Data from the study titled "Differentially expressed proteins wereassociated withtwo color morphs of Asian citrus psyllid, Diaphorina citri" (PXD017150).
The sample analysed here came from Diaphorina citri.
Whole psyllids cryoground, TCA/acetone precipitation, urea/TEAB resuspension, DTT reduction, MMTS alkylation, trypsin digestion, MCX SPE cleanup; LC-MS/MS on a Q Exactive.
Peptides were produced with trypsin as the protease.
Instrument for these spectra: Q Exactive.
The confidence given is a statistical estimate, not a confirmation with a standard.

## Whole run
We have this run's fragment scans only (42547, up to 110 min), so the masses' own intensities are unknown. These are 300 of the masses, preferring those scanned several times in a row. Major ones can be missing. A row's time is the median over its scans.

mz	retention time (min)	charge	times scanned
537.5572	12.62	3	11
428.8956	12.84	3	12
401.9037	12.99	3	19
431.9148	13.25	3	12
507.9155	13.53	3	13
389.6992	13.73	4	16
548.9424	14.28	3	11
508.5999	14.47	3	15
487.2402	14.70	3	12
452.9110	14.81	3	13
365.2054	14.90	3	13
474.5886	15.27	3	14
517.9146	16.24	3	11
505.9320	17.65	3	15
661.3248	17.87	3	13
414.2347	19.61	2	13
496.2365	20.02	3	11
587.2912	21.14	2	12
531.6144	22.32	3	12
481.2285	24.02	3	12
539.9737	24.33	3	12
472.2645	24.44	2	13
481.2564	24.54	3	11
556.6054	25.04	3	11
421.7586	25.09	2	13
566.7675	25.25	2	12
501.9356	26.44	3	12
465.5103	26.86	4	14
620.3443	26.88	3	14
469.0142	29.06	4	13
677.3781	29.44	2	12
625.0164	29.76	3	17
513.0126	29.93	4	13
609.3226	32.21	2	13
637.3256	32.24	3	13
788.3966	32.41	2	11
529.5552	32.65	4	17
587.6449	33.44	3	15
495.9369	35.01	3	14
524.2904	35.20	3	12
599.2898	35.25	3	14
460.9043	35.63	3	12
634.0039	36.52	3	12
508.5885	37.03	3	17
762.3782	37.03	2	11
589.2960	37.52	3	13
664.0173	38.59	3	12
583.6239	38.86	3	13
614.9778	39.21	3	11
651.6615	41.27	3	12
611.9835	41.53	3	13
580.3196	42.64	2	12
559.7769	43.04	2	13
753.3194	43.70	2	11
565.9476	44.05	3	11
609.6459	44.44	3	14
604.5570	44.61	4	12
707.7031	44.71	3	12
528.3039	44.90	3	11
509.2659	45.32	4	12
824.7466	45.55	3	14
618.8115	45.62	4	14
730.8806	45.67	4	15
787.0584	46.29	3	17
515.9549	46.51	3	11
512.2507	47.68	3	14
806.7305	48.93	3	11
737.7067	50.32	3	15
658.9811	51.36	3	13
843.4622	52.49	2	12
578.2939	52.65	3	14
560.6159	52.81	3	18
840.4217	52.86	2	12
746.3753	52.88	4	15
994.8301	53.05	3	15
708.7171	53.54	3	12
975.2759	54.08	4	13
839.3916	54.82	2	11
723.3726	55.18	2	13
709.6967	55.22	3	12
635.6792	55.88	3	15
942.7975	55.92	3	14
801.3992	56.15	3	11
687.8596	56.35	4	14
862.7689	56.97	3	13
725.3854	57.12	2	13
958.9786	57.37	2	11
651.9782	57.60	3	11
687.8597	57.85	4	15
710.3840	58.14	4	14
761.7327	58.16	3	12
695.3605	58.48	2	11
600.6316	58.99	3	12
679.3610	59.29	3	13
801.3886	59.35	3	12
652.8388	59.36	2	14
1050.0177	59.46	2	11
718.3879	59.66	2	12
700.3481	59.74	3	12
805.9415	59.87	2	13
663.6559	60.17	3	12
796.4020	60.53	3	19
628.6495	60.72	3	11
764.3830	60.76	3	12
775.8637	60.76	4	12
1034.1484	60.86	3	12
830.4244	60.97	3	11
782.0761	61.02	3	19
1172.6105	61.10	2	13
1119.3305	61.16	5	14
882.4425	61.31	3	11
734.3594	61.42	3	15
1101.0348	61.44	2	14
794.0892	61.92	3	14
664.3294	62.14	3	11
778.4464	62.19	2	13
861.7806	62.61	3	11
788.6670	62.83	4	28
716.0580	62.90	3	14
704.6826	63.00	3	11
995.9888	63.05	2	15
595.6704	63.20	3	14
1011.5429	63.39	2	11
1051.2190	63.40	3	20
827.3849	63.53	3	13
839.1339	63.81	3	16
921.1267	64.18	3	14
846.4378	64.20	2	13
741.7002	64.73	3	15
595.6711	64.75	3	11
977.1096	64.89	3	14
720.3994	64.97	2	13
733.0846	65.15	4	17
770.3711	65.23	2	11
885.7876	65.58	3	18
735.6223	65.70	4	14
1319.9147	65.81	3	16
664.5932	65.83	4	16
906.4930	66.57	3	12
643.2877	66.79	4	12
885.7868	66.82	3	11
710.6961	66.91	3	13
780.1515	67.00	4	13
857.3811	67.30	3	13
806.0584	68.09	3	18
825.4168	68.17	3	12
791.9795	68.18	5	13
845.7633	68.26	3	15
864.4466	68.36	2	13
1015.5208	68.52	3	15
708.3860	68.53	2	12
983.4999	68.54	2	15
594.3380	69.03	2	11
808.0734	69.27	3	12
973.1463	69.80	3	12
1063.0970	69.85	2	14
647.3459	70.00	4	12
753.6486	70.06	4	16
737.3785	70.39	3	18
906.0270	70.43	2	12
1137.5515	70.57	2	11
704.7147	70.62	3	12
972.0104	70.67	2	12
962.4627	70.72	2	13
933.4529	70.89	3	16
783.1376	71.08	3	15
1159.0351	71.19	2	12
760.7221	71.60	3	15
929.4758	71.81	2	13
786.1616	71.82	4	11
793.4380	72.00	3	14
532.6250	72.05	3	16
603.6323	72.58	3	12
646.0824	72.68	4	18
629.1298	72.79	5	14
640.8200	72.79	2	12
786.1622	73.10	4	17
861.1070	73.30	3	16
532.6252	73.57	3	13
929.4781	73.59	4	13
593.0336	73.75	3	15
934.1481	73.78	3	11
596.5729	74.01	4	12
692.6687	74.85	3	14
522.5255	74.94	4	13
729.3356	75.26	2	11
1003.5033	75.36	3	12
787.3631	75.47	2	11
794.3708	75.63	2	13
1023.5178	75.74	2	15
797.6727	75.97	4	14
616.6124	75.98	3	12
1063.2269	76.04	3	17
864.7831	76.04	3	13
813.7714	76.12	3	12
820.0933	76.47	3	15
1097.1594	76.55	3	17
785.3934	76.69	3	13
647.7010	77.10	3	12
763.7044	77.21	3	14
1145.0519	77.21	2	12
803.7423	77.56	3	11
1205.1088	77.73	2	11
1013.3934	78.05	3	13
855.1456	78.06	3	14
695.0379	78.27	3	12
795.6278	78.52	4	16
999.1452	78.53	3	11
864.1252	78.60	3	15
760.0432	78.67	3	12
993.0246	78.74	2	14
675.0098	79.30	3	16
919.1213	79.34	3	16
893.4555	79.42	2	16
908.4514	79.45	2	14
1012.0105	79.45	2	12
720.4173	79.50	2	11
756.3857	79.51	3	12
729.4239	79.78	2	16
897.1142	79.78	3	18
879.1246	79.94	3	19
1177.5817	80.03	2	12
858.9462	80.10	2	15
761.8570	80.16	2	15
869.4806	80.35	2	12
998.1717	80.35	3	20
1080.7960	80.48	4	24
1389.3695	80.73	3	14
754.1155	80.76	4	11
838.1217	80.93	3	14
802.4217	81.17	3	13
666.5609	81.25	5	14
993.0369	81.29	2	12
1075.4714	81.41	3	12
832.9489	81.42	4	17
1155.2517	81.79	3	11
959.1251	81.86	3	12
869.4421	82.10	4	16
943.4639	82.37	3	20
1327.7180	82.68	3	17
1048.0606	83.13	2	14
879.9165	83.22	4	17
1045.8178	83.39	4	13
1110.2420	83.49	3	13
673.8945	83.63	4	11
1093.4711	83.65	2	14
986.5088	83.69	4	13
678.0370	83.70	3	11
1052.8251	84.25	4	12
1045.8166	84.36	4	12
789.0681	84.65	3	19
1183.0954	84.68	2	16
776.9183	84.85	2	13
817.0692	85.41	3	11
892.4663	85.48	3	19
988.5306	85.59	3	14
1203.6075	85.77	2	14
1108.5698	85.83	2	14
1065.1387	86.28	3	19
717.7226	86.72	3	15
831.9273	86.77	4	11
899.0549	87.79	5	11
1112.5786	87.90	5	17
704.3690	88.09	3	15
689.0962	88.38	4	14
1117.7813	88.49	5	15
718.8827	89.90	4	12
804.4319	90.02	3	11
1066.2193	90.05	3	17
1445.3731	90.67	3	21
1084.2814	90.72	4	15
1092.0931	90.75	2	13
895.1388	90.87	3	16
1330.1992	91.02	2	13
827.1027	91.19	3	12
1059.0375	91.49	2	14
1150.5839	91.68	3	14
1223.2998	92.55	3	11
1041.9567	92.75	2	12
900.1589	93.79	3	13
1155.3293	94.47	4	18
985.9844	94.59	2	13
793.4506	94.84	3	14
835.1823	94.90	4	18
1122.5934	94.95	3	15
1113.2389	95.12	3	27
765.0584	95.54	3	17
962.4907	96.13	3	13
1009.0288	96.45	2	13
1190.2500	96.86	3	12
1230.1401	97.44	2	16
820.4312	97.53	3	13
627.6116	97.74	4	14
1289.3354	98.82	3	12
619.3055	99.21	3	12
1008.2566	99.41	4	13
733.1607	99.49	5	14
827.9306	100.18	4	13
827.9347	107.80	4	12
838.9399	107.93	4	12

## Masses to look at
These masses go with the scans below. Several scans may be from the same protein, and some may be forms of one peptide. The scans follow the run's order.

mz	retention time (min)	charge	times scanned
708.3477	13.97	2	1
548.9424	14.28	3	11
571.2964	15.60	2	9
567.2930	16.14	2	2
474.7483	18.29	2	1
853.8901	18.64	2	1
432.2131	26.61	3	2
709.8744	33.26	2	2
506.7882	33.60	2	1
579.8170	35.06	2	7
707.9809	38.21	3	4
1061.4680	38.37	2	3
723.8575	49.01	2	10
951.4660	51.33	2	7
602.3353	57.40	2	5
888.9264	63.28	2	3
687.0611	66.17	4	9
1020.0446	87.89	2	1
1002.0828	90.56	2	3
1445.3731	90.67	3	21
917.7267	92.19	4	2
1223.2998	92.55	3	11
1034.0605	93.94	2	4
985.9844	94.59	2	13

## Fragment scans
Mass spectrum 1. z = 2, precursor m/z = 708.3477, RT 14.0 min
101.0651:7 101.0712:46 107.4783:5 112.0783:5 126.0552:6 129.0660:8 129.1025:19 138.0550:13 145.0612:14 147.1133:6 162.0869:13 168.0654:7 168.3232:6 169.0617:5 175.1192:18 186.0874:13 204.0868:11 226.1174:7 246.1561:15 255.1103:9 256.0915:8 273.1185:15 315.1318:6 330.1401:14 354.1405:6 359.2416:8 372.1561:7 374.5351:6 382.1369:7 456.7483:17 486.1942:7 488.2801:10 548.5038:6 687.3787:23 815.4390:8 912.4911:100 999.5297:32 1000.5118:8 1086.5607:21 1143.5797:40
Interpreted peaks:
101.0712  imm. Q
145.0612  b(2)
175.1192  y(1)
186.0874  internal GQ
226.1174  internal PQ
246.1561  y(2)
255.1103  b(3)-H2O
256.0915  b(3)-NH3
273.1185  b(3)
330.1401  b(4)
359.2416  y(3)
456.7483  y(8) 2+
486.1942  b(6)-H2O
488.2801  y(4)
687.3787  y(6)
815.4390  y(7)
912.4911  y(8)
999.5297  y(9)
1086.5607  y(10)
1143.5797  y(11)
Candidate sequences:
#1 SGQGSSPQAQEIAR [confident]
Protein: Vinculin (LOC103510787, A0A3Q0J0S0)

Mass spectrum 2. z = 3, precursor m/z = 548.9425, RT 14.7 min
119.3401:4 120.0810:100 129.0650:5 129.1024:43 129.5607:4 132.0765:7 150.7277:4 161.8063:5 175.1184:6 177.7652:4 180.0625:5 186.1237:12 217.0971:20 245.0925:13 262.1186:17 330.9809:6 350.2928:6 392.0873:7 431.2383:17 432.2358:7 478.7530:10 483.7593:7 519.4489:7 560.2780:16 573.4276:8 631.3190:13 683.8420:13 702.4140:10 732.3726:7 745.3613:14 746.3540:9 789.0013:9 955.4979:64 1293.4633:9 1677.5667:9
Interpreted peaks: none made
Candidate sequences: unassigned

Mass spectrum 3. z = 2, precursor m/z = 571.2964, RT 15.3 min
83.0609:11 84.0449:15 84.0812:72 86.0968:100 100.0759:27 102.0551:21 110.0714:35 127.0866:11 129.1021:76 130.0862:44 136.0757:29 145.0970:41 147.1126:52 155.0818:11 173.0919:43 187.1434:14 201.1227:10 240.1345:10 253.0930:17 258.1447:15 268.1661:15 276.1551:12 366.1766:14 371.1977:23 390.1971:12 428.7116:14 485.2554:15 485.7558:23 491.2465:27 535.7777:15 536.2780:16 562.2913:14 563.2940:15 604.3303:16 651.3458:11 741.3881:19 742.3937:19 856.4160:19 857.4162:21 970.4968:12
Interpreted peaks:
84.0449  imm. E-H2O
84.0812  imm. K-NH3
86.0968  imm. L/I
102.0551  a(1)
110.0714  imm. H
129.1021  y(1)-H2O
130.0862  y(1)-NH3
147.1126  y(1)
258.1447  y(2)-H2O
276.1551  y(2)
371.1977  y(6) 2+
562.2913  precursor-H2O 2+
604.3303  y(5)
741.3881  y(6)
Candidate sequences:
#1 ESLAHSIQEK [likely]
Protein: Vinculin (LOC103510787, A0A3Q0J0S0), if the peptide is right

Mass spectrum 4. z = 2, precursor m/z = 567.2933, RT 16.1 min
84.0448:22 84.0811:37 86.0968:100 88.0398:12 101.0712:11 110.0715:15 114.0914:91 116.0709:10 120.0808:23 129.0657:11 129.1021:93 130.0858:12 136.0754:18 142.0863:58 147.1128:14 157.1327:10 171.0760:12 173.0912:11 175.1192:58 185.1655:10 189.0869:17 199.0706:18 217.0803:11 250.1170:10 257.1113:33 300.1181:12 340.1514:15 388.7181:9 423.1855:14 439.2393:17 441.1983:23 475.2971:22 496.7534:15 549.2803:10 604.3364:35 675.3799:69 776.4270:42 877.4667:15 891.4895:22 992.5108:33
Interpreted peaks:
84.0448  imm. E-H2O
84.0811  imm. K-NH3
88.0398  imm. D
114.0914  a(1)
142.0863  b(1)
173.0912  internal TA
175.1192  y(1)
189.0869  internal DT-CO
199.0706  internal DT-H2O
217.0803  internal DT
257.1113  b(2)
340.1514  b(3)-H2O
388.7181  y(7) 2+
439.2393  y(8) 2+
441.1983  b(4)-H2O
475.2971  y(4)
496.7534  y(9) 2+
604.3364  y(5)
675.3799  y(6)
776.4270  y(7)
877.4667  y(8)
992.5108  y(9)
Candidate sequences:
#1 [Acetyl]-VDTTAEATKR [confident]
Protein: Sorting nexin-3 (LOC103514182, A0A1S3D9U8)

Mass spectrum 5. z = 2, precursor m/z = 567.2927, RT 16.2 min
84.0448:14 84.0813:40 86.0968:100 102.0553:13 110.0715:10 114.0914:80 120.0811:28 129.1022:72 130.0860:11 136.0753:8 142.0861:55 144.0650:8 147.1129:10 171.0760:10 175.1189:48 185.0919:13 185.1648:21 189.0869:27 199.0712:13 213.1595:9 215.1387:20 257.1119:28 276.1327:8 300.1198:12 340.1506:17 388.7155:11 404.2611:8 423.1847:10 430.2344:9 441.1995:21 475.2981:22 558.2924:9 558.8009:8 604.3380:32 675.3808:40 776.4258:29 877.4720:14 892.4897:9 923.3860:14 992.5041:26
The same precursor as scan 4 and at about the same time. The peaks in common include that scan's y(1), y(4), y(5), y(6), y(7), y(7) 2+, y(8) and y(9).
Interpreted peaks:
84.0448  imm. E-H2O
84.0813  imm. K-NH3
102.0553  imm. E
114.0914  a(1)
142.0861  b(1)
175.1189  y(1)
257.1119  b(2)
340.1506  b(3)-H2O
388.7155  y(7) 2+
404.2611  y(3)
430.2344  y(8)-H2O 2+
441.1995  b(4)-H2O
475.2981  y(4)
558.2924  precursor-H2O 2+
604.3380  y(5)
675.3808  y(6)
776.4258  y(7)
877.4720  y(8)
992.5041  y(9)
Candidate sequences:
#1 [Acetyl]-VDTTAEATKR [confident]
Protein: Sorting nexin-3 (LOC103514182, A0A1S3D9U8)

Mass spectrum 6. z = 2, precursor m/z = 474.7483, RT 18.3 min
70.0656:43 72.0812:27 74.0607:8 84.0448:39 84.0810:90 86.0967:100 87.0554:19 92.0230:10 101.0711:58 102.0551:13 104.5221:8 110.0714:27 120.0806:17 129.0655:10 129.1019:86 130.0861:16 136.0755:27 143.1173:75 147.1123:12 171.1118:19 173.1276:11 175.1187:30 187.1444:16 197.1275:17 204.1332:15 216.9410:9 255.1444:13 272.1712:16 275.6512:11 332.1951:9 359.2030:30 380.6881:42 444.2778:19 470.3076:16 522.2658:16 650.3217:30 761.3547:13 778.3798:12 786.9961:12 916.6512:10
Interpreted peaks:
70.0656  imm. P
84.0448  imm. Q-NH3
86.0967  imm. L/I
101.0711  imm. Q
136.0755  imm. Y
143.1173  a(2)
171.1118  b(2)
175.1187  y(1)
255.1444  y(2)-NH3
272.1712  y(2)
359.2030  y(3)
380.6881  y(6)-H2O 2+
522.2658  y(4)
650.3217  y(5)
761.3547  y(6)-NH3
778.3798  y(6)
Candidate sequences:
#1 GLQQYSPR [confident]
Protein: Neprilysin-2-like (LOC103516775, A0A1S3DE08)

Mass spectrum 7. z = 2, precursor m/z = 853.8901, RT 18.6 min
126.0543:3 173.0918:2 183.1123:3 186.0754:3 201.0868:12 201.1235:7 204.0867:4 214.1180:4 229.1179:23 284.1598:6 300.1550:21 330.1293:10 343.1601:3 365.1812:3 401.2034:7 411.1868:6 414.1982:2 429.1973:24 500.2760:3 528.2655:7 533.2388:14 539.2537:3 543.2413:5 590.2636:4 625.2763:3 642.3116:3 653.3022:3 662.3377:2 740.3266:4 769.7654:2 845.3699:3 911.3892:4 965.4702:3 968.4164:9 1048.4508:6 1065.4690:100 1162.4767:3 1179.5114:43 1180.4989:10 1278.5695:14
Interpreted peaks:
173.0918  internal EA-CO
201.0868  internal EA
201.1235  a(2)
214.1180  internal VN
229.1179  b(2)
300.1550  b(3)
330.1293  internal EAE
343.1601  internal EVN
401.2034  a(4)
411.1868  b(4)-H2O
414.1982  internal AEVN
429.1973  b(4)
528.2655  b(5)
533.2388  y(10) 2+
539.2537  y(4)
590.2636  y(11) 2+
625.2763  b(6)-NH3
642.3116  b(6)
653.3022  y(5)
740.3266  y(6)
845.3699  precursor-NH3 2+
911.3892  y(8)
968.4164  y(9)
1048.4508  y(10)-NH3
1065.4690  y(10)
1162.4767  y(11)-NH3
1179.5114  y(11)
1278.5695  y(12)
Candidate sequences:
#1 VEAEVNPGGNSNYNSR [confident]
Protein: Uncharacterized protein LOC103506519 (LOC103506519, A0A3Q0IM19)

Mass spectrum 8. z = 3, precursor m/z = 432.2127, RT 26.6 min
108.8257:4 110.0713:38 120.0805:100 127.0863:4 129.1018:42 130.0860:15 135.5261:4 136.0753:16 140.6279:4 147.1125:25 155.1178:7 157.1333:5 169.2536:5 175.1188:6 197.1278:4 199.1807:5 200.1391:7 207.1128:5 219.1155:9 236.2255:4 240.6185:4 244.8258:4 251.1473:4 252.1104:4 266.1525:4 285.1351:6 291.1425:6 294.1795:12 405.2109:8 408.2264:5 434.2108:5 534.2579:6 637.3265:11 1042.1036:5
Interpreted peaks: none made
Candidate sequences: no reliable match

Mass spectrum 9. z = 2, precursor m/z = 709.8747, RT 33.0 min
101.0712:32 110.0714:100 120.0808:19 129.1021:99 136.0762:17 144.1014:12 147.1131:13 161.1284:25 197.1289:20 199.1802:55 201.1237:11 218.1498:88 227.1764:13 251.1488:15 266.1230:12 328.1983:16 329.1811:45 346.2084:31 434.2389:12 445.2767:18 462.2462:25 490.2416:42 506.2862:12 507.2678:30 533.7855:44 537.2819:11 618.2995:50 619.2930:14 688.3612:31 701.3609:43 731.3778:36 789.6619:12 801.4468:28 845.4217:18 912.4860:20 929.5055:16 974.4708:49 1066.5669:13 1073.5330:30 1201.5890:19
Interpreted peaks: none made
Candidate sequences: not identified

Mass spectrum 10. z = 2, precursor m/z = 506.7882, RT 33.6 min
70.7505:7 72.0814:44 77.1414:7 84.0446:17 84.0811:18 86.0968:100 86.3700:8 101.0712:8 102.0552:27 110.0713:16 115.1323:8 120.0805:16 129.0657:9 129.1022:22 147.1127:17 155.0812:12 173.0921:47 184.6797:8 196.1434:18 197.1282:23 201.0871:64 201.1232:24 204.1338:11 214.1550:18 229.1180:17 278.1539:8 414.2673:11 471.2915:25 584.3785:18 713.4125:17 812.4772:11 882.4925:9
Interpreted peaks:
72.0814  imm. V
84.0446  imm. E-H2O
84.0811  imm. K-NH3
86.0968  imm. L/I
102.0552  imm. E
129.1022  y(1)-H2O
147.1127  y(1)
155.0812  internal GP
173.0921  a(2)
201.0871  b(2)
201.1232  internal EV-CO
204.1338  y(2)
229.1180  internal EV
414.2673  y(4)
471.2915  y(5)
584.3785  y(6)
713.4125  y(7)
812.4772  y(8)
Candidate sequences:
#1 AEVEIGPLGK [confident]
Protein: Uncharacterized protein LOC103506519 (LOC103506519, A0A3Q0IM19)

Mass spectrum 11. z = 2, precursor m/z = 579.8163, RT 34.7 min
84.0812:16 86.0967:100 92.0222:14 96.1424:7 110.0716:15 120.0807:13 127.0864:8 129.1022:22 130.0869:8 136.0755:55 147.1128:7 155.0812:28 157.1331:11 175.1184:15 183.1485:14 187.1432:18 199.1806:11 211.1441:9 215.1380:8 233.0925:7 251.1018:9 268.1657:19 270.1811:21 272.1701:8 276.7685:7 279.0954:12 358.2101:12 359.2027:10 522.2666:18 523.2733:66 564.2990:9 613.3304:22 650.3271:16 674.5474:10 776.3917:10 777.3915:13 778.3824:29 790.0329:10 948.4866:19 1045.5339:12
Relative to scan 6, the neutral mass is about 210.14 Da heavier. Recurring here: scan 6's y(1), y(2), y(3), y(4), y(5) and y(6).
Interpreted peaks:
86.0967  imm. L/I
127.0864  internal PG-CO
136.0755  imm. Y
155.0812  internal PG
175.1184  y(1)
183.1485  a(2)
211.1441  b(2)
233.0925  internal YS-H2O
251.1018  internal YS
268.1657  b(3)
272.1701  y(2)
359.2027  y(3)
522.2666  y(4)
523.2733  y(9) 2+
650.3271  y(5)
778.3824  y(6)
948.4866  y(8)
1045.5339  y(9)
Candidate sequences:
#1 LPGLQQYSPR [confident]
Protein: Neprilysin-2-like (LOC103516775, A0A1S3DE08)

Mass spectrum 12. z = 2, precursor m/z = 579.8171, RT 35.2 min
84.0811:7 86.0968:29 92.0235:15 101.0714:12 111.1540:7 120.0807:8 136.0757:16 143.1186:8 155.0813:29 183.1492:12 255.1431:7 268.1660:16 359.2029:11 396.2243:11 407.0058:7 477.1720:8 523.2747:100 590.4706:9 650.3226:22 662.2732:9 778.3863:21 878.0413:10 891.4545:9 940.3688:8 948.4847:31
Same precursor as scan 11. Shared peaks include that scan's b(3), y(3), y(5), y(6), y(8) and y(9) 2+.
Interpreted peaks:
86.0968  imm. L/I
101.0714  imm. Q
136.0757  imm. Y
155.0813  internal PG
183.1492  a(2)
255.1431  y(2)-NH3
268.1660  b(3)
359.2029  y(3)
396.2243  internal PGLQ
523.2747  y(9) 2+
650.3226  y(5)
778.3863  y(6)
891.4545  y(7)
948.4847  y(8)
Candidate sequences:
#1 LPGLQQYSPR [confident]
Protein: Neprilysin-2-like (LOC103516775, A0A1S3DE08)

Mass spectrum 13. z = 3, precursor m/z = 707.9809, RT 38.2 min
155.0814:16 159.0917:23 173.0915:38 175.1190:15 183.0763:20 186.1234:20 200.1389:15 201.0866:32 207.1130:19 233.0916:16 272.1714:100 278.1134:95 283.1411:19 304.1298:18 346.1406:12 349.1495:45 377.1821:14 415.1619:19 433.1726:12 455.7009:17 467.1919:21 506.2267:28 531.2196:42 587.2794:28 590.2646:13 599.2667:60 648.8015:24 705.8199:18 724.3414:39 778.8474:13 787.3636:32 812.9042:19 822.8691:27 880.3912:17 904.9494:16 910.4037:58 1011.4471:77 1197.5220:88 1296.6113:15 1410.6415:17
Interpreted peaks:
159.0917  imm. W
173.0915  a(2)
175.1190  y(1)
183.0763  b(2)-H2O
201.0866  b(2)
272.1714  y(2)
278.1134  internal YN
346.1406  b(3)-H2O
349.1495  internal AYN
377.1821  internal YNV
455.7009  y(8) 2+
506.2267  y(9) 2+
531.2196  b(5)-H2O
587.2794  y(5)
590.2646  y(10)-H2O 2+
599.2667  y(10) 2+
648.8015  y(11) 2+
705.8199  y(12) 2+
724.3414  y(6)
778.8474  y(13)-NH3 2+
787.3636  y(13) 2+
822.8691  y(14) 2+
910.4037  y(8)
1011.4471  y(9)
1197.5220  y(10)
1296.6113  y(11)
1410.6415  y(12)
Candidate sequences:
#1 EAYNAYNVWTGEHGEEPR [confident]
Protein: Neprilysin-2-like (LOC103516775, A0A1S3DE08)

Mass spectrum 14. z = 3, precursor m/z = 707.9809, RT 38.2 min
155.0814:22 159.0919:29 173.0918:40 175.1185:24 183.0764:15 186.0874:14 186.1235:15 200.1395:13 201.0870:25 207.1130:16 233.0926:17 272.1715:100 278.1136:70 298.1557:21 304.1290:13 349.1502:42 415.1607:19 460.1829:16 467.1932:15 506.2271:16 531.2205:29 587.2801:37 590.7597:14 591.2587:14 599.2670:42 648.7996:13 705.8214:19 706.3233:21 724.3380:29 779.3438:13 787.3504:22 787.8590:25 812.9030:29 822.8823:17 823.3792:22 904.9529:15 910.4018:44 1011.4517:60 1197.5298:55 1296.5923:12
Same precursor as scan 13 and at about the same time. Shared peaks include that scan's y(9) 2+, y(10), y(10) 2+, y(11), y(11) 2+, y(12) 2+, y(13) 2+ and y(14) 2+.
Interpreted peaks:
159.0919  imm. W
173.0918  a(2)
175.1185  y(1)
183.0764  b(2)-H2O
186.0874  internal NA
201.0870  b(2)
272.1715  y(2)
278.1136  internal YN
349.1502  internal AYN
460.1829  b(4)-H2O
506.2271  y(9) 2+
531.2205  b(5)-H2O
587.2801  y(5)
590.7597  y(10)-NH3 2+
591.2587  y(10)-NH3 2+ isotope
599.2670  y(10) 2+
648.7996  y(11) 2+
705.8214  y(12) 2+
706.3233  y(6)-H2O
724.3380  y(6)
787.3504  y(13) 2+
787.8590  y(13) 2+ isotope
822.8823  y(14) 2+
823.3792  y(14) 2+ isotope
910.4018  y(8)
1011.4517  y(9)
1197.5298  y(10)
1296.5923  y(11)
Candidate sequences:
#1 EAYNAYNVWTGEHGEEPR [confident]
Protein: Neprilysin-2-like (LOC103516775, A0A1S3DE08)

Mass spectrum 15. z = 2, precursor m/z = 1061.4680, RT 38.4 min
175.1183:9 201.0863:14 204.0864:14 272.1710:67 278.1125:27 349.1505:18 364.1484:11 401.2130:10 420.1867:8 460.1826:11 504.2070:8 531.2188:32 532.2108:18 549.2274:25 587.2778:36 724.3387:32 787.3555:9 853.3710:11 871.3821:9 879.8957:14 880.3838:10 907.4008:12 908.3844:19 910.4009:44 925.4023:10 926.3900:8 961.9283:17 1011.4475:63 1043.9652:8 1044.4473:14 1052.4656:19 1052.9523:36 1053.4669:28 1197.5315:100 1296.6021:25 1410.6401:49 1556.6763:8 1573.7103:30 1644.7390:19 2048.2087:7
Same neutral mass as scan 13, in a different charge state and at about the same time. Shared peaks include scan 13's y(5), y(6), y(8), y(9), y(10), y(11), y(12) and y(13) 2+.
Interpreted peaks:
175.1183  y(1)
201.0863  b(2)
272.1710  y(2)
278.1125  internal YN
349.1505  internal AYN
364.1484  b(3)
401.2130  y(3)
420.1867  internal AYNA
460.1826  b(4)-H2O
531.2188  b(5)-H2O
532.2108  b(5)-NH3
549.2274  b(5)
587.2778  y(5)
724.3387  y(6)
787.3555  y(13) 2+
853.3710  y(7)
871.3821  y(15)-NH3 2+
879.8957  y(15) 2+
907.4008  b(8)-H2O
908.3844  b(8)-NH3
910.4009  y(8)
925.4023  b(8)
1011.4475  y(9)
1052.4656  precursor-H2O 2+
1052.9523  precursor-NH3 2+
1197.5315  y(10)
1296.6021  y(11)
1410.6401  y(12)
1556.6763  y(13)-NH3
1573.7103  y(13)
1644.7390  y(14)
Candidate sequences:
#1 EAYNAYNVWTGEHGEEPR [confident]
Protein: Neprilysin-2-like (LOC103516775, A0A1S3DE08)

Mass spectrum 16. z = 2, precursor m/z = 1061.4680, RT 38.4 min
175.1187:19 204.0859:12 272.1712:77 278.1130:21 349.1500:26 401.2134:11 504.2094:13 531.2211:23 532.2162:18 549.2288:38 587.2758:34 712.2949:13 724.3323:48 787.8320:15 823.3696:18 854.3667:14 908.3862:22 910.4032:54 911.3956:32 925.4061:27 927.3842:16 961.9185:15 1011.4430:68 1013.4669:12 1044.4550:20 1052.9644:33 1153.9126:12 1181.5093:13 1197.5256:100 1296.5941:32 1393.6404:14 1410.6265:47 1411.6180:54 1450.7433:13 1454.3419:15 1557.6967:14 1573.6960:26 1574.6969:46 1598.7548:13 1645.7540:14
The same precursor as scan 15 and at about the same time. Shared peaks include scan 15's y(5), y(6), y(8), y(9), y(10), y(11), y(12) and y(13).
Interpreted peaks:
175.1187  y(1)
272.1712  y(2)
278.1130  internal YN
349.1500  internal AYN
401.2134  y(3)
531.2211  b(5)-H2O
549.2288  b(5)
587.2758  y(5)
712.2949  b(6)
724.3323  y(6)
787.8320  b(14)-H2O 2+
908.3862  b(8)-NH3
910.4032  y(8)
925.4061  b(8)
1011.4430  y(9)
1052.9644  precursor-NH3 2+
1197.5256  y(10)
1296.5941  y(11)
1410.6265  y(12)
1411.6180  y(12) isotope
1573.6960  y(13)
1574.6969  y(13) isotope
Candidate sequences:
#1 EAYNAYNVWTGEHGEEPR [confident]
Protein: Neprilysin-2-like (LOC103516775, A0A1S3DE08)

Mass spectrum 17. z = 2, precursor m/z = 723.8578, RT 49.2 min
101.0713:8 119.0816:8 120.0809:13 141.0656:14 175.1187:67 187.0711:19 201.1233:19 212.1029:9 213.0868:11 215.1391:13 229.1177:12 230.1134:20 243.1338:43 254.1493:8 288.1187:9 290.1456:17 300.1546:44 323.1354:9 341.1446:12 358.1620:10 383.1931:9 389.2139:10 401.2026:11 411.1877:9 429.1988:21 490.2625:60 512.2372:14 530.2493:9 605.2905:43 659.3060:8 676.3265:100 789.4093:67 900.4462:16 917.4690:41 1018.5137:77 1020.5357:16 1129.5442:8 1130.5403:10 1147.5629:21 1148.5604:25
Interpreted peaks: none made
Candidate sequences: unknown

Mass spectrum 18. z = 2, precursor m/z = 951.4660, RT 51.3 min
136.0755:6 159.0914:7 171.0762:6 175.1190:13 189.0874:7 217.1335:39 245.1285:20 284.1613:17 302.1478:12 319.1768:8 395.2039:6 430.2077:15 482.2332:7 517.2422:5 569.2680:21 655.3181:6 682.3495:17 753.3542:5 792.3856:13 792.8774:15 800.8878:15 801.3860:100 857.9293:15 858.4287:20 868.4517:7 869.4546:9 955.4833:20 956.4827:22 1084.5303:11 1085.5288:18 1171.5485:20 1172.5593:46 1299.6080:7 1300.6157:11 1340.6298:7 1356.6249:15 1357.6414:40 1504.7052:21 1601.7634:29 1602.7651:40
Interpreted peaks: none made
Candidate sequences: not identified

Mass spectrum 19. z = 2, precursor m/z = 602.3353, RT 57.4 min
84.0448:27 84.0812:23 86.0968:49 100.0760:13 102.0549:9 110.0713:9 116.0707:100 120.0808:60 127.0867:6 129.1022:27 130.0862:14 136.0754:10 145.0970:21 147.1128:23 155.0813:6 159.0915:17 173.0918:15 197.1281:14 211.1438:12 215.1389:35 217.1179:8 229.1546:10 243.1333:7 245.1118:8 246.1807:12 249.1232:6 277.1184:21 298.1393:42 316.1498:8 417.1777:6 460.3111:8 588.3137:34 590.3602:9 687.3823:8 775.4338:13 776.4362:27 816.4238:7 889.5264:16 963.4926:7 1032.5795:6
Interpreted peaks: none made
Candidate sequences: no reliable match

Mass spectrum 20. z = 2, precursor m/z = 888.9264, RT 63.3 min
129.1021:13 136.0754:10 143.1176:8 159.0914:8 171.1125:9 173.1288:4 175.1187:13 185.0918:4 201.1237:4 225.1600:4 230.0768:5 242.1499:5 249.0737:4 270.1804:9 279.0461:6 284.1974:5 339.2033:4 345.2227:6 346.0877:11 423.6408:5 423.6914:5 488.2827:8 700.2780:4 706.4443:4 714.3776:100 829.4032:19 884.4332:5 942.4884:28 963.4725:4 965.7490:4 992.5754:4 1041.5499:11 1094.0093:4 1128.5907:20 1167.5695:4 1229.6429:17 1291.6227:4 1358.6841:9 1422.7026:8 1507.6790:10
Interpreted peaks: none made
Candidate sequences: no confident match

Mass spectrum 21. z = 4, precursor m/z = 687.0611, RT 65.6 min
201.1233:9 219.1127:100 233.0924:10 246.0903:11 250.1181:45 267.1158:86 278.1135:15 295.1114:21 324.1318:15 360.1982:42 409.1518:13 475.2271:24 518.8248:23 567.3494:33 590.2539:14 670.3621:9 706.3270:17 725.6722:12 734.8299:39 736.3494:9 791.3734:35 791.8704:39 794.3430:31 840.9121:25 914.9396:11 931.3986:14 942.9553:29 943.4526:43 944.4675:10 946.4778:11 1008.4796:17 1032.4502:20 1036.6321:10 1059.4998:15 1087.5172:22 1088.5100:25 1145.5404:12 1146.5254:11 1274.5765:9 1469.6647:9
Interpreted peaks:
246.0903  internal MN
250.1181  internal NY-CO
267.1158  a(2)
278.1135  internal NY
295.1114  b(2)
324.1318  internal GHE
360.1982  y(3)
409.1518  b(3)
475.2271  y(4)
590.2539  y(5)
706.3270  y(12) 2+
734.8299  y(13) 2+
791.3734  y(14) 2+
791.8704  y(14) 2+ isotope
794.3430  y(7)
840.9121  y(15) 2+
931.3986  y(8)
942.9553  y(17) 2+
943.4526  y(17) 2+ isotope
1008.4796  y(18) 2+
1032.4502  y(9)
1087.5172  y(20) 2+
1145.5404  y(10)
1274.5765  y(11)
Candidate sequences:
#1 YMNYGTMGFVIGHEITHGFDDQGR [confident]
Protein: Neprilysin-2-like (LOC103516775, A0A1S3DE08)

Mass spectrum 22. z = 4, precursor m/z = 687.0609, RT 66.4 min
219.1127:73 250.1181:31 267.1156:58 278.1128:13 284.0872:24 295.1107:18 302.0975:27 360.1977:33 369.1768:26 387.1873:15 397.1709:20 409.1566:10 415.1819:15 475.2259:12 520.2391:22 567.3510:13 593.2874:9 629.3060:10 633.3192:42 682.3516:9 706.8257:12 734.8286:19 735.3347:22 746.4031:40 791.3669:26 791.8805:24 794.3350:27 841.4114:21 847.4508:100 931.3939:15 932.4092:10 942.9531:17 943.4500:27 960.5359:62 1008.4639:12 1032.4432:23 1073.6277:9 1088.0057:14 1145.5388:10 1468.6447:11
The same precursor as scan 21. The peaks in common include scan 21's y(7), y(8), y(9), y(10), y(13) 2+, y(14) 2+, y(17) 2+ and y(18) 2+.
Interpreted peaks:
267.1156  a(2)
295.1107  b(2)
360.1977  y(3)
409.1566  b(3)
475.2259  y(4)
734.8286  y(13) 2+
735.3347  y(13) 2+ isotope
791.3669  y(14) 2+
794.3350  y(7)
931.3939  y(8)
942.9531  y(17) 2+
943.4500  y(17) 2+ isotope
1008.4639  y(18) 2+
1032.4432  y(9)
1145.5388  y(10)
1468.6447  y(13)
Candidate sequences:
#1 YMNYGTMGFVIGHEITHGFDDQGR [confident]
Protein: Neprilysin-2-like (LOC103516775, A0A1S3DE08)
Likely co-fragmented peptide: EGDILTLLESER (2+), giving b(3) 302.0975, b(4) 415.1819, y(5) 633.3192, y(6) 746.4031, y(7) 847.4508, y(8) 960.5359

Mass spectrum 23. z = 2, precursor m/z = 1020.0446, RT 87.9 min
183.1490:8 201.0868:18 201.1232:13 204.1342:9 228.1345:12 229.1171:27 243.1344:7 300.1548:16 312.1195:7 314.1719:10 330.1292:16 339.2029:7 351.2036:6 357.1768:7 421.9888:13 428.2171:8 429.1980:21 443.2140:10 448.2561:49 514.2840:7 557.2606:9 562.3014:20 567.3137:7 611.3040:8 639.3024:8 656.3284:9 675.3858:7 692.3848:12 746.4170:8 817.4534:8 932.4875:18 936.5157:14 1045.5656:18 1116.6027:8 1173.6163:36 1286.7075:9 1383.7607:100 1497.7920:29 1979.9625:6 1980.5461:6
Interpreted peaks:
201.0868  internal EA
201.1232  a(2)
204.1342  y(2)
228.1345  internal LN
229.1171  b(2)
243.1344  internal EL
300.1548  b(3)
312.1195  internal EAE-H2O
314.1719  internal AEL
330.1292  internal EAE
339.2029  internal PLGA
351.2036  y(3)
357.1768  internal ELN
429.1980  b(4)
443.2140  internal EAEL
448.2561  y(4)
514.2840  y(10)-H2O 2+
562.3014  y(5)
567.3137  internal PLGAID
639.3024  b(6)-NH3
656.3284  b(6)
675.3858  y(6)
692.3848  y(14) 2+
746.4170  y(7)
817.4534  y(8)
932.4875  y(9)
1045.5656  y(10)
1116.6027  y(11)
1173.6163  y(12)
1286.7075  y(13)
1383.7607  y(14)
1497.7920  y(15)
Candidate sequences:
#1 VEAELNPLGAIDAALNPFGK [confident]
Protein: Uncharacterized protein LOC103506519 (LOC103506519, A0A3Q0IM19)

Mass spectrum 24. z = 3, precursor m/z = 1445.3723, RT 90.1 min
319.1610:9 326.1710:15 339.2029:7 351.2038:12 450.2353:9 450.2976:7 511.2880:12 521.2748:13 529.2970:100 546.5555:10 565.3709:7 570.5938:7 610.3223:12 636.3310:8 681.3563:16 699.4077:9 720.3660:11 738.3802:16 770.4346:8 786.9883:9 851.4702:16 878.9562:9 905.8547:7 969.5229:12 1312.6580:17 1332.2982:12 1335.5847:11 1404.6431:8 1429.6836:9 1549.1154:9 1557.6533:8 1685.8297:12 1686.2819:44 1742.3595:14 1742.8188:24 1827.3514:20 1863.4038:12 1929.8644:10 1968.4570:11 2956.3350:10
Interpreted peaks: none made
Candidate sequences: unassigned

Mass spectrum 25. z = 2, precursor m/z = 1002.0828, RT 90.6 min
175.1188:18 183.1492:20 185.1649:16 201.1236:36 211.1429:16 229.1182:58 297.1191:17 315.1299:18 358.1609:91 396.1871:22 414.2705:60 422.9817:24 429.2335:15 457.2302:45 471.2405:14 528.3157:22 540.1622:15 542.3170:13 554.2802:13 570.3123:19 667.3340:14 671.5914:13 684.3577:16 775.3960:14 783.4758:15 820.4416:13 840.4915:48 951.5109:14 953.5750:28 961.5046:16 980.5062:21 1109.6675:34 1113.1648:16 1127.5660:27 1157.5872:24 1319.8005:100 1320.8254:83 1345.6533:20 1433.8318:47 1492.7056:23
Interpreted peaks:
183.1492  internal PL-CO
201.1236  a(2)
211.1429  internal PL
229.1182  b(2)
358.1609  b(3)
414.2705  y(4)
429.2335  a(4)
457.2302  b(4)
528.3157  y(5)
542.3170  a(5)
570.3123  b(5)
667.3340  b(6)-NH3
684.3577  b(6)
783.4758  y(8)
840.4915  y(9)
951.5109  b(9)
953.5750  y(10)
1109.6675  y(12)
1319.8005  y(14)
1433.8318  y(15)
Candidate sequences:
#1 VEEVLNPLGVIGAALNPLGK [confident]
Protein: Uncharacterized protein LOC103506519 (LOC103506519, A0A3Q0IM19)

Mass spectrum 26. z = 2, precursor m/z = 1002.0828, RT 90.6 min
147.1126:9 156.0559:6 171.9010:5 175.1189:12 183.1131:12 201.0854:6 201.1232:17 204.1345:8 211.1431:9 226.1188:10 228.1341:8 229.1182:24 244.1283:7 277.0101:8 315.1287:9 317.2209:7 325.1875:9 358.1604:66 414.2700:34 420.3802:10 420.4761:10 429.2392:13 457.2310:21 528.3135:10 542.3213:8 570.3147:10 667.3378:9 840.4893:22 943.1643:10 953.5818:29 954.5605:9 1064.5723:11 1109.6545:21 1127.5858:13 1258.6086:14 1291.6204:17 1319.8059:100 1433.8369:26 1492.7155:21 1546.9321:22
The same precursor as scan 25 and at about the same time. Shared peaks include that scan's b(5), y(4), y(5), y(9), y(10), y(12), y(14) and y(15).
Interpreted peaks:
147.1126  y(1)
201.1232  a(2)
204.1345  y(2)
211.1431  internal PL
228.1341  internal LN
229.1182  b(2)
317.2209  y(3)
325.1875  internal LNP
358.1604  b(3)
414.2700  y(4)
457.2310  b(4)
528.3135  y(5)
542.3213  a(5)
570.3147  b(5)
667.3378  b(6)-NH3
840.4893  y(9)
953.5818  y(10)
1109.6545  y(12)
1319.8059  y(14)
1433.8369  y(15)
1546.9321  y(16)
Candidate sequences:
#1 VEEVLNPLGVIGAALNPLGK [confident]
Protein: Uncharacterized protein LOC103506519 (LOC103506519, A0A3Q0IM19)

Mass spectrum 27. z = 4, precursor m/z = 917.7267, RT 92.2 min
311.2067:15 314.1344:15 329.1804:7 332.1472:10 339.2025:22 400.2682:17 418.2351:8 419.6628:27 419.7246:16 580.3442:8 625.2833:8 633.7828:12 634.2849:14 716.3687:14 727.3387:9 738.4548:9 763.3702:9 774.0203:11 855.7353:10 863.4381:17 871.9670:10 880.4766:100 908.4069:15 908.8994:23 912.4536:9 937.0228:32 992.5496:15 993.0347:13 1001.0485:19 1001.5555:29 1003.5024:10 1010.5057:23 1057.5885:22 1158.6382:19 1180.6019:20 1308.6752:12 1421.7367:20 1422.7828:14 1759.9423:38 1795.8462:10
Interpreted peaks:
314.1344  b(3)-H2O
329.1804  internal SIQ
332.1472  b(3)
339.2025  internal QLP
400.2682  y(3)
580.3442  internal PAGILQ
716.3687  y(6)
763.3702  b(7)
863.4381  y(7)
871.9670  y(16)-NH3 2+
880.4766  y(16) 2+
908.4069  b(8)-H2O
937.0228  y(17) 2+
992.5496  y(18)-NH3 2+
1001.0485  y(18) 2+
1001.5555  y(18) 2+ isotope
1010.5057  y(8)
1057.5885  y(19) 2+
1180.6019  y(10)
1308.6752  y(11)
1421.7367  y(12)
1759.9423  y(16)
1795.8462  b(16)
Candidate sequences:
#1 TTEVNAFYALNENSIQLPAGILQGIFFSNDRPK [probable]
Protein: Neprilysin-2-like (LOC103516775, A0A1S3DE08)

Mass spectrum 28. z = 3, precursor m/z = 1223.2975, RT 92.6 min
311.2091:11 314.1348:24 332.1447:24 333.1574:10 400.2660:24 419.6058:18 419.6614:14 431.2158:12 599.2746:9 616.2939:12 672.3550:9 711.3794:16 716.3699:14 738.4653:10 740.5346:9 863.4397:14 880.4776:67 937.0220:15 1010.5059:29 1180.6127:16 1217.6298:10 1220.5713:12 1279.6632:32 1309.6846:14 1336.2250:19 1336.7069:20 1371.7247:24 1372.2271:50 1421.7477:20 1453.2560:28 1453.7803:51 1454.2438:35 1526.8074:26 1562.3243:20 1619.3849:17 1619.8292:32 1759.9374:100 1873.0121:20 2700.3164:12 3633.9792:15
Same neutral mass as scan 27, at another charge and at about the same time. Recurring here: scan 27's y(6), y(7), y(8), y(10), y(12), y(16), y(16) 2+ and y(17) 2+.
Interpreted peaks:
314.1348  b(3)-H2O
332.1447  b(3)
333.1574  internal NAF
400.2660  y(3)
431.2158  b(4)
599.2746  b(6)-NH3
616.2939  b(6)
711.3794  y(12) 2+
716.3699  y(6)
863.4397  y(7)
880.4776  y(16) 2+
937.0220  y(17) 2+
1010.5059  y(8)
1180.6127  y(10)
1217.6298  precursor-NH3 3+
1279.6632  y(23) 2+
1336.2250  y(24) 2+
1371.7247  y(25) 2+
1372.2271  y(25) 2+ isotope
1421.7477  y(12)
1453.2560  y(26) 2+
1526.8074  y(27) 2+
1562.3243  y(28) 2+
1759.9374  y(16)
1873.0121  y(17)
Candidate sequences:
#1 TTEVNAFYALNENSIQLPAGILQGIFFSNDRPK [confident]
Protein: Neprilysin-2-like (LOC103516775, A0A1S3DE08)

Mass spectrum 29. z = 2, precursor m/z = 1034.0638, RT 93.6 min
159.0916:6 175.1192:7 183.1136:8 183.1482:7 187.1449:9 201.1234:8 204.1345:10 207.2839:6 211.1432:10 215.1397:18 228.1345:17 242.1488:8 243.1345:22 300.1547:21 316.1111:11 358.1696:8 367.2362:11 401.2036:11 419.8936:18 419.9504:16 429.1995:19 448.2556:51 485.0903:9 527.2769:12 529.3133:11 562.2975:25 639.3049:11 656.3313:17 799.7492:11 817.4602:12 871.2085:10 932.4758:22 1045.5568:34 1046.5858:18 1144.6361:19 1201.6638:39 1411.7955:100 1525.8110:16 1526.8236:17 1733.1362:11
Interpreted peaks:
183.1482  internal PL-CO
204.1345  y(2)
211.1432  internal PL
215.1397  a(2)
228.1345  internal LN
243.1345  b(2)
300.1547  b(3)
367.2362  internal PLGV
401.2036  a(4)
429.1995  b(4)
448.2556  y(4)
562.2975  y(5)
639.3049  b(6)-NH3
656.3313  b(6)
817.4602  y(8)
932.4758  y(9)
1045.5568  y(10)
1144.6361  y(11)
1201.6638  y(12)
1411.7955  y(14)
1525.8110  y(15)
1526.8236  y(15) isotope
Candidate sequences:
#1 IEGELNPLGVIDAALNPFGK [confident]
Protein: Uncharacterized protein LOC103506519 (LOC103506519, A0A3Q0IM19)

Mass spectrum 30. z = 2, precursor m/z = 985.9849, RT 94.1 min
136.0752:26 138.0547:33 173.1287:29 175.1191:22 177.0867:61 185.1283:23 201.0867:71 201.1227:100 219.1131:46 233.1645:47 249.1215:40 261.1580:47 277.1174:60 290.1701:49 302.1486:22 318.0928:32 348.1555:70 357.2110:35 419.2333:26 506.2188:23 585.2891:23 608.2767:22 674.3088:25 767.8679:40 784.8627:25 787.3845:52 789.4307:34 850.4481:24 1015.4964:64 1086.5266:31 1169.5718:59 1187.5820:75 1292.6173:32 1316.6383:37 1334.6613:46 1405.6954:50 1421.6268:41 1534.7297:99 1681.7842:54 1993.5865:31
Interpreted peaks:
173.1287  internal IS-CO
177.0867  y(2)
201.0867  internal AE
201.1227  internal IS
219.1131  internal FA
233.1645  internal FL-CO
249.1215  internal TF
261.1580  internal FL
277.1174  internal EF
290.1701  y(3)
318.0928  internal SDD
348.1555  internal FAE
357.2110  b(3)
419.2333  y(4)-H2O
585.2891  b(11)-H2O 2+
767.8679  b(14) 2+
787.3845  b(7)
1015.4964  b(9)
1086.5266  b(10)
1169.5718  b(11)-H2O
1187.5820  b(11)
1316.6383  b(12)-H2O
1334.6613  b(12)
1405.6954  b(13)
1534.7297  b(14)
1681.7842  b(15)
Candidate sequences:
#1 IKDISDDLDATFAEFLSA [confident]
Protein: Tropomyosin-1 isoform X2 (LOC103507752, A0A1S4E9T0)

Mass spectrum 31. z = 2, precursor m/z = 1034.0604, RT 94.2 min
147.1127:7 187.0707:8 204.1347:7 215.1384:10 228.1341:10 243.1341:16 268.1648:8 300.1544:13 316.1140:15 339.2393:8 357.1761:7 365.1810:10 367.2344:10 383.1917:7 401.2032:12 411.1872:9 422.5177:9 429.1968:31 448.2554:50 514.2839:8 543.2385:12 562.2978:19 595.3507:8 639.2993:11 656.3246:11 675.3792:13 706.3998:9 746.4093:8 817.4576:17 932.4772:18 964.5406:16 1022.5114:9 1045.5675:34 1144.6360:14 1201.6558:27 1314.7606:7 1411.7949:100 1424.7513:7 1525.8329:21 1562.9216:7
The same precursor as scan 29. The peaks in common include that scan's y(5), y(8), y(9), y(10), y(11), y(12), y(14) and y(15).
Interpreted peaks:
147.1127  y(1)
187.0707  internal EG
204.1347  y(2)
215.1384  a(2)
228.1341  internal LN
243.1341  b(2)
268.1648  internal PLG
300.1544  b(3)
316.1140  internal EGE
357.1761  internal ELN
367.2344  internal PLGV
401.2032  a(4)
411.1872  b(4)-H2O
429.1968  b(4)
448.2554  y(4)
514.2839  y(10)-H2O 2+
562.2978  y(5)
639.2993  b(6)-NH3
656.3246  b(6)
675.3792  y(6)
706.3998  y(14) 2+
817.4576  y(8)
932.4772  y(9)
1045.5675  y(10)
1144.6360  y(11)
1201.6558  y(12)
1411.7949  y(14)
1525.8329  y(15)
Candidate sequences:
#1 IEGELNPLGVIDAALNPFGK [confident]
Protein: Uncharacterized protein LOC103506519 (LOC103506519, A0A3Q0IM19)

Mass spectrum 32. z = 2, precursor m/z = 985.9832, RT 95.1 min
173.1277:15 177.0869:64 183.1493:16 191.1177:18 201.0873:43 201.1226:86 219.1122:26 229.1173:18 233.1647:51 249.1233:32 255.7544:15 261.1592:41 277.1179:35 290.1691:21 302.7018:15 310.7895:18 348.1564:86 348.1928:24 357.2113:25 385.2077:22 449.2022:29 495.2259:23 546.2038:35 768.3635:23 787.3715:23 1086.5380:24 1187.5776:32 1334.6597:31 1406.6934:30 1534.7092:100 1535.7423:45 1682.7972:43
Same precursor as scan 30. The peaks in common include that scan's b(3), b(7), b(10), b(11), b(12), b(14), y(2) and y(3).
Interpreted peaks:
177.0869  y(2)
290.1691  y(3)
348.1564  internal FAE
348.1928  internal FLS
357.2113  b(3)
449.2022  internal TFAE
495.2259  internal FAEF
787.3715  b(7)
1086.5380  b(10)
1187.5776  b(11)
1334.6597  b(12)
1534.7092  b(14)
Candidate sequences:
#1 IKDISDDLDATFAEFLSA [probable]
Protein: Tropomyosin-1 isoform X2 (LOC103507752, A0A1S4E9T0)

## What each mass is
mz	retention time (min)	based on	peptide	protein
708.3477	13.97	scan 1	SGQGSSPQAQEIAR	Vinculin (A0A3Q0J0S0)
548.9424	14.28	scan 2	unknown	-
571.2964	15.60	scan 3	ESLAHSIQEK (uncertain)	Vinculin (A0A3Q0J0S0), if the peptide is right
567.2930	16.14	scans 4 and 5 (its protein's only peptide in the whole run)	[Acetyl]-VDTTAEATKR	Sorting nexin-3 (A0A1S3D9U8) (rests on one peptide)
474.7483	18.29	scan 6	GLQQYSPR	Neprilysin-2-like (A0A1S3DE08)
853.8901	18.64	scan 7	VEAEVNPGGNSNYNSR	Uncharacterized protein LOC103506519 (A0A3Q0IM19)
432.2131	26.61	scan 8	unknown	-
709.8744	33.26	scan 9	unknown	-
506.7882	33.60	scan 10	AEVEIGPLGK	Uncharacterized protein LOC103506519 (A0A3Q0IM19)
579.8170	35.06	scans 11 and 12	LPGLQQYSPR	Neprilysin-2-like (A0A1S3DE08)
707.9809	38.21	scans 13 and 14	EAYNAYNVWTGEHGEEPR	Neprilysin-2-like (A0A1S3DE08)
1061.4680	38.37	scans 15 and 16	EAYNAYNVWTGEHGEEPR	Neprilysin-2-like (A0A1S3DE08)
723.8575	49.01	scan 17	unknown	-
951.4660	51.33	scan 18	unknown	-
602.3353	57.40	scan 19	unknown	-
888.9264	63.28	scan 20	unknown	-
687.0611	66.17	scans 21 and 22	YMNYGTMGFVIGHEITHGFDDQGR	Neprilysin-2-like (A0A1S3DE08)
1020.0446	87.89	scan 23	VEAELNPLGAIDAALNPFGK	Uncharacterized protein LOC103506519 (A0A3Q0IM19)
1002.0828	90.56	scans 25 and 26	VEEVLNPLGVIGAALNPLGK	Uncharacterized protein LOC103506519 (A0A3Q0IM19)
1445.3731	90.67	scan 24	unknown	-
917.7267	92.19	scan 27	TTEVNAFYALNENSIQLPAGILQGIFFSNDRPK	Neprilysin-2-like (A0A1S3DE08)
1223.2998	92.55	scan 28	TTEVNAFYALNENSIQLPAGILQGIFFSNDRPK	Neprilysin-2-like (A0A1S3DE08)
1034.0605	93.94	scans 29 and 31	IEGELNPLGVIDAALNPFGK	Uncharacterized protein LOC103506519 (A0A3Q0IM19)
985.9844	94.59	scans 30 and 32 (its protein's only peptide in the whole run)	IKDISDDLDATFAEFLSA	Tropomyosin-1 isoform X2 (A0A1S4E9T0) (rests on one peptide)

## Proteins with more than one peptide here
- Scans 6, 11, 12, 13, 14, 15, 16, 21, 22, 27 and 28: 5 peptides of Neprilysin-2-like (LOC103516775, A0A1S3DE08). These scans cover residues 502-558 and 619-646 of its 657 residues.
- Scans 7, 10, 23, 25, 26, 29 and 31: 5 peptides of Uncharacterized protein LOC103506519 (LOC103506519, A0A3Q0IM19). These scans cover residues 573-592, 612-631, 652-671, 712-727 and 739-748 of its 1599 residues.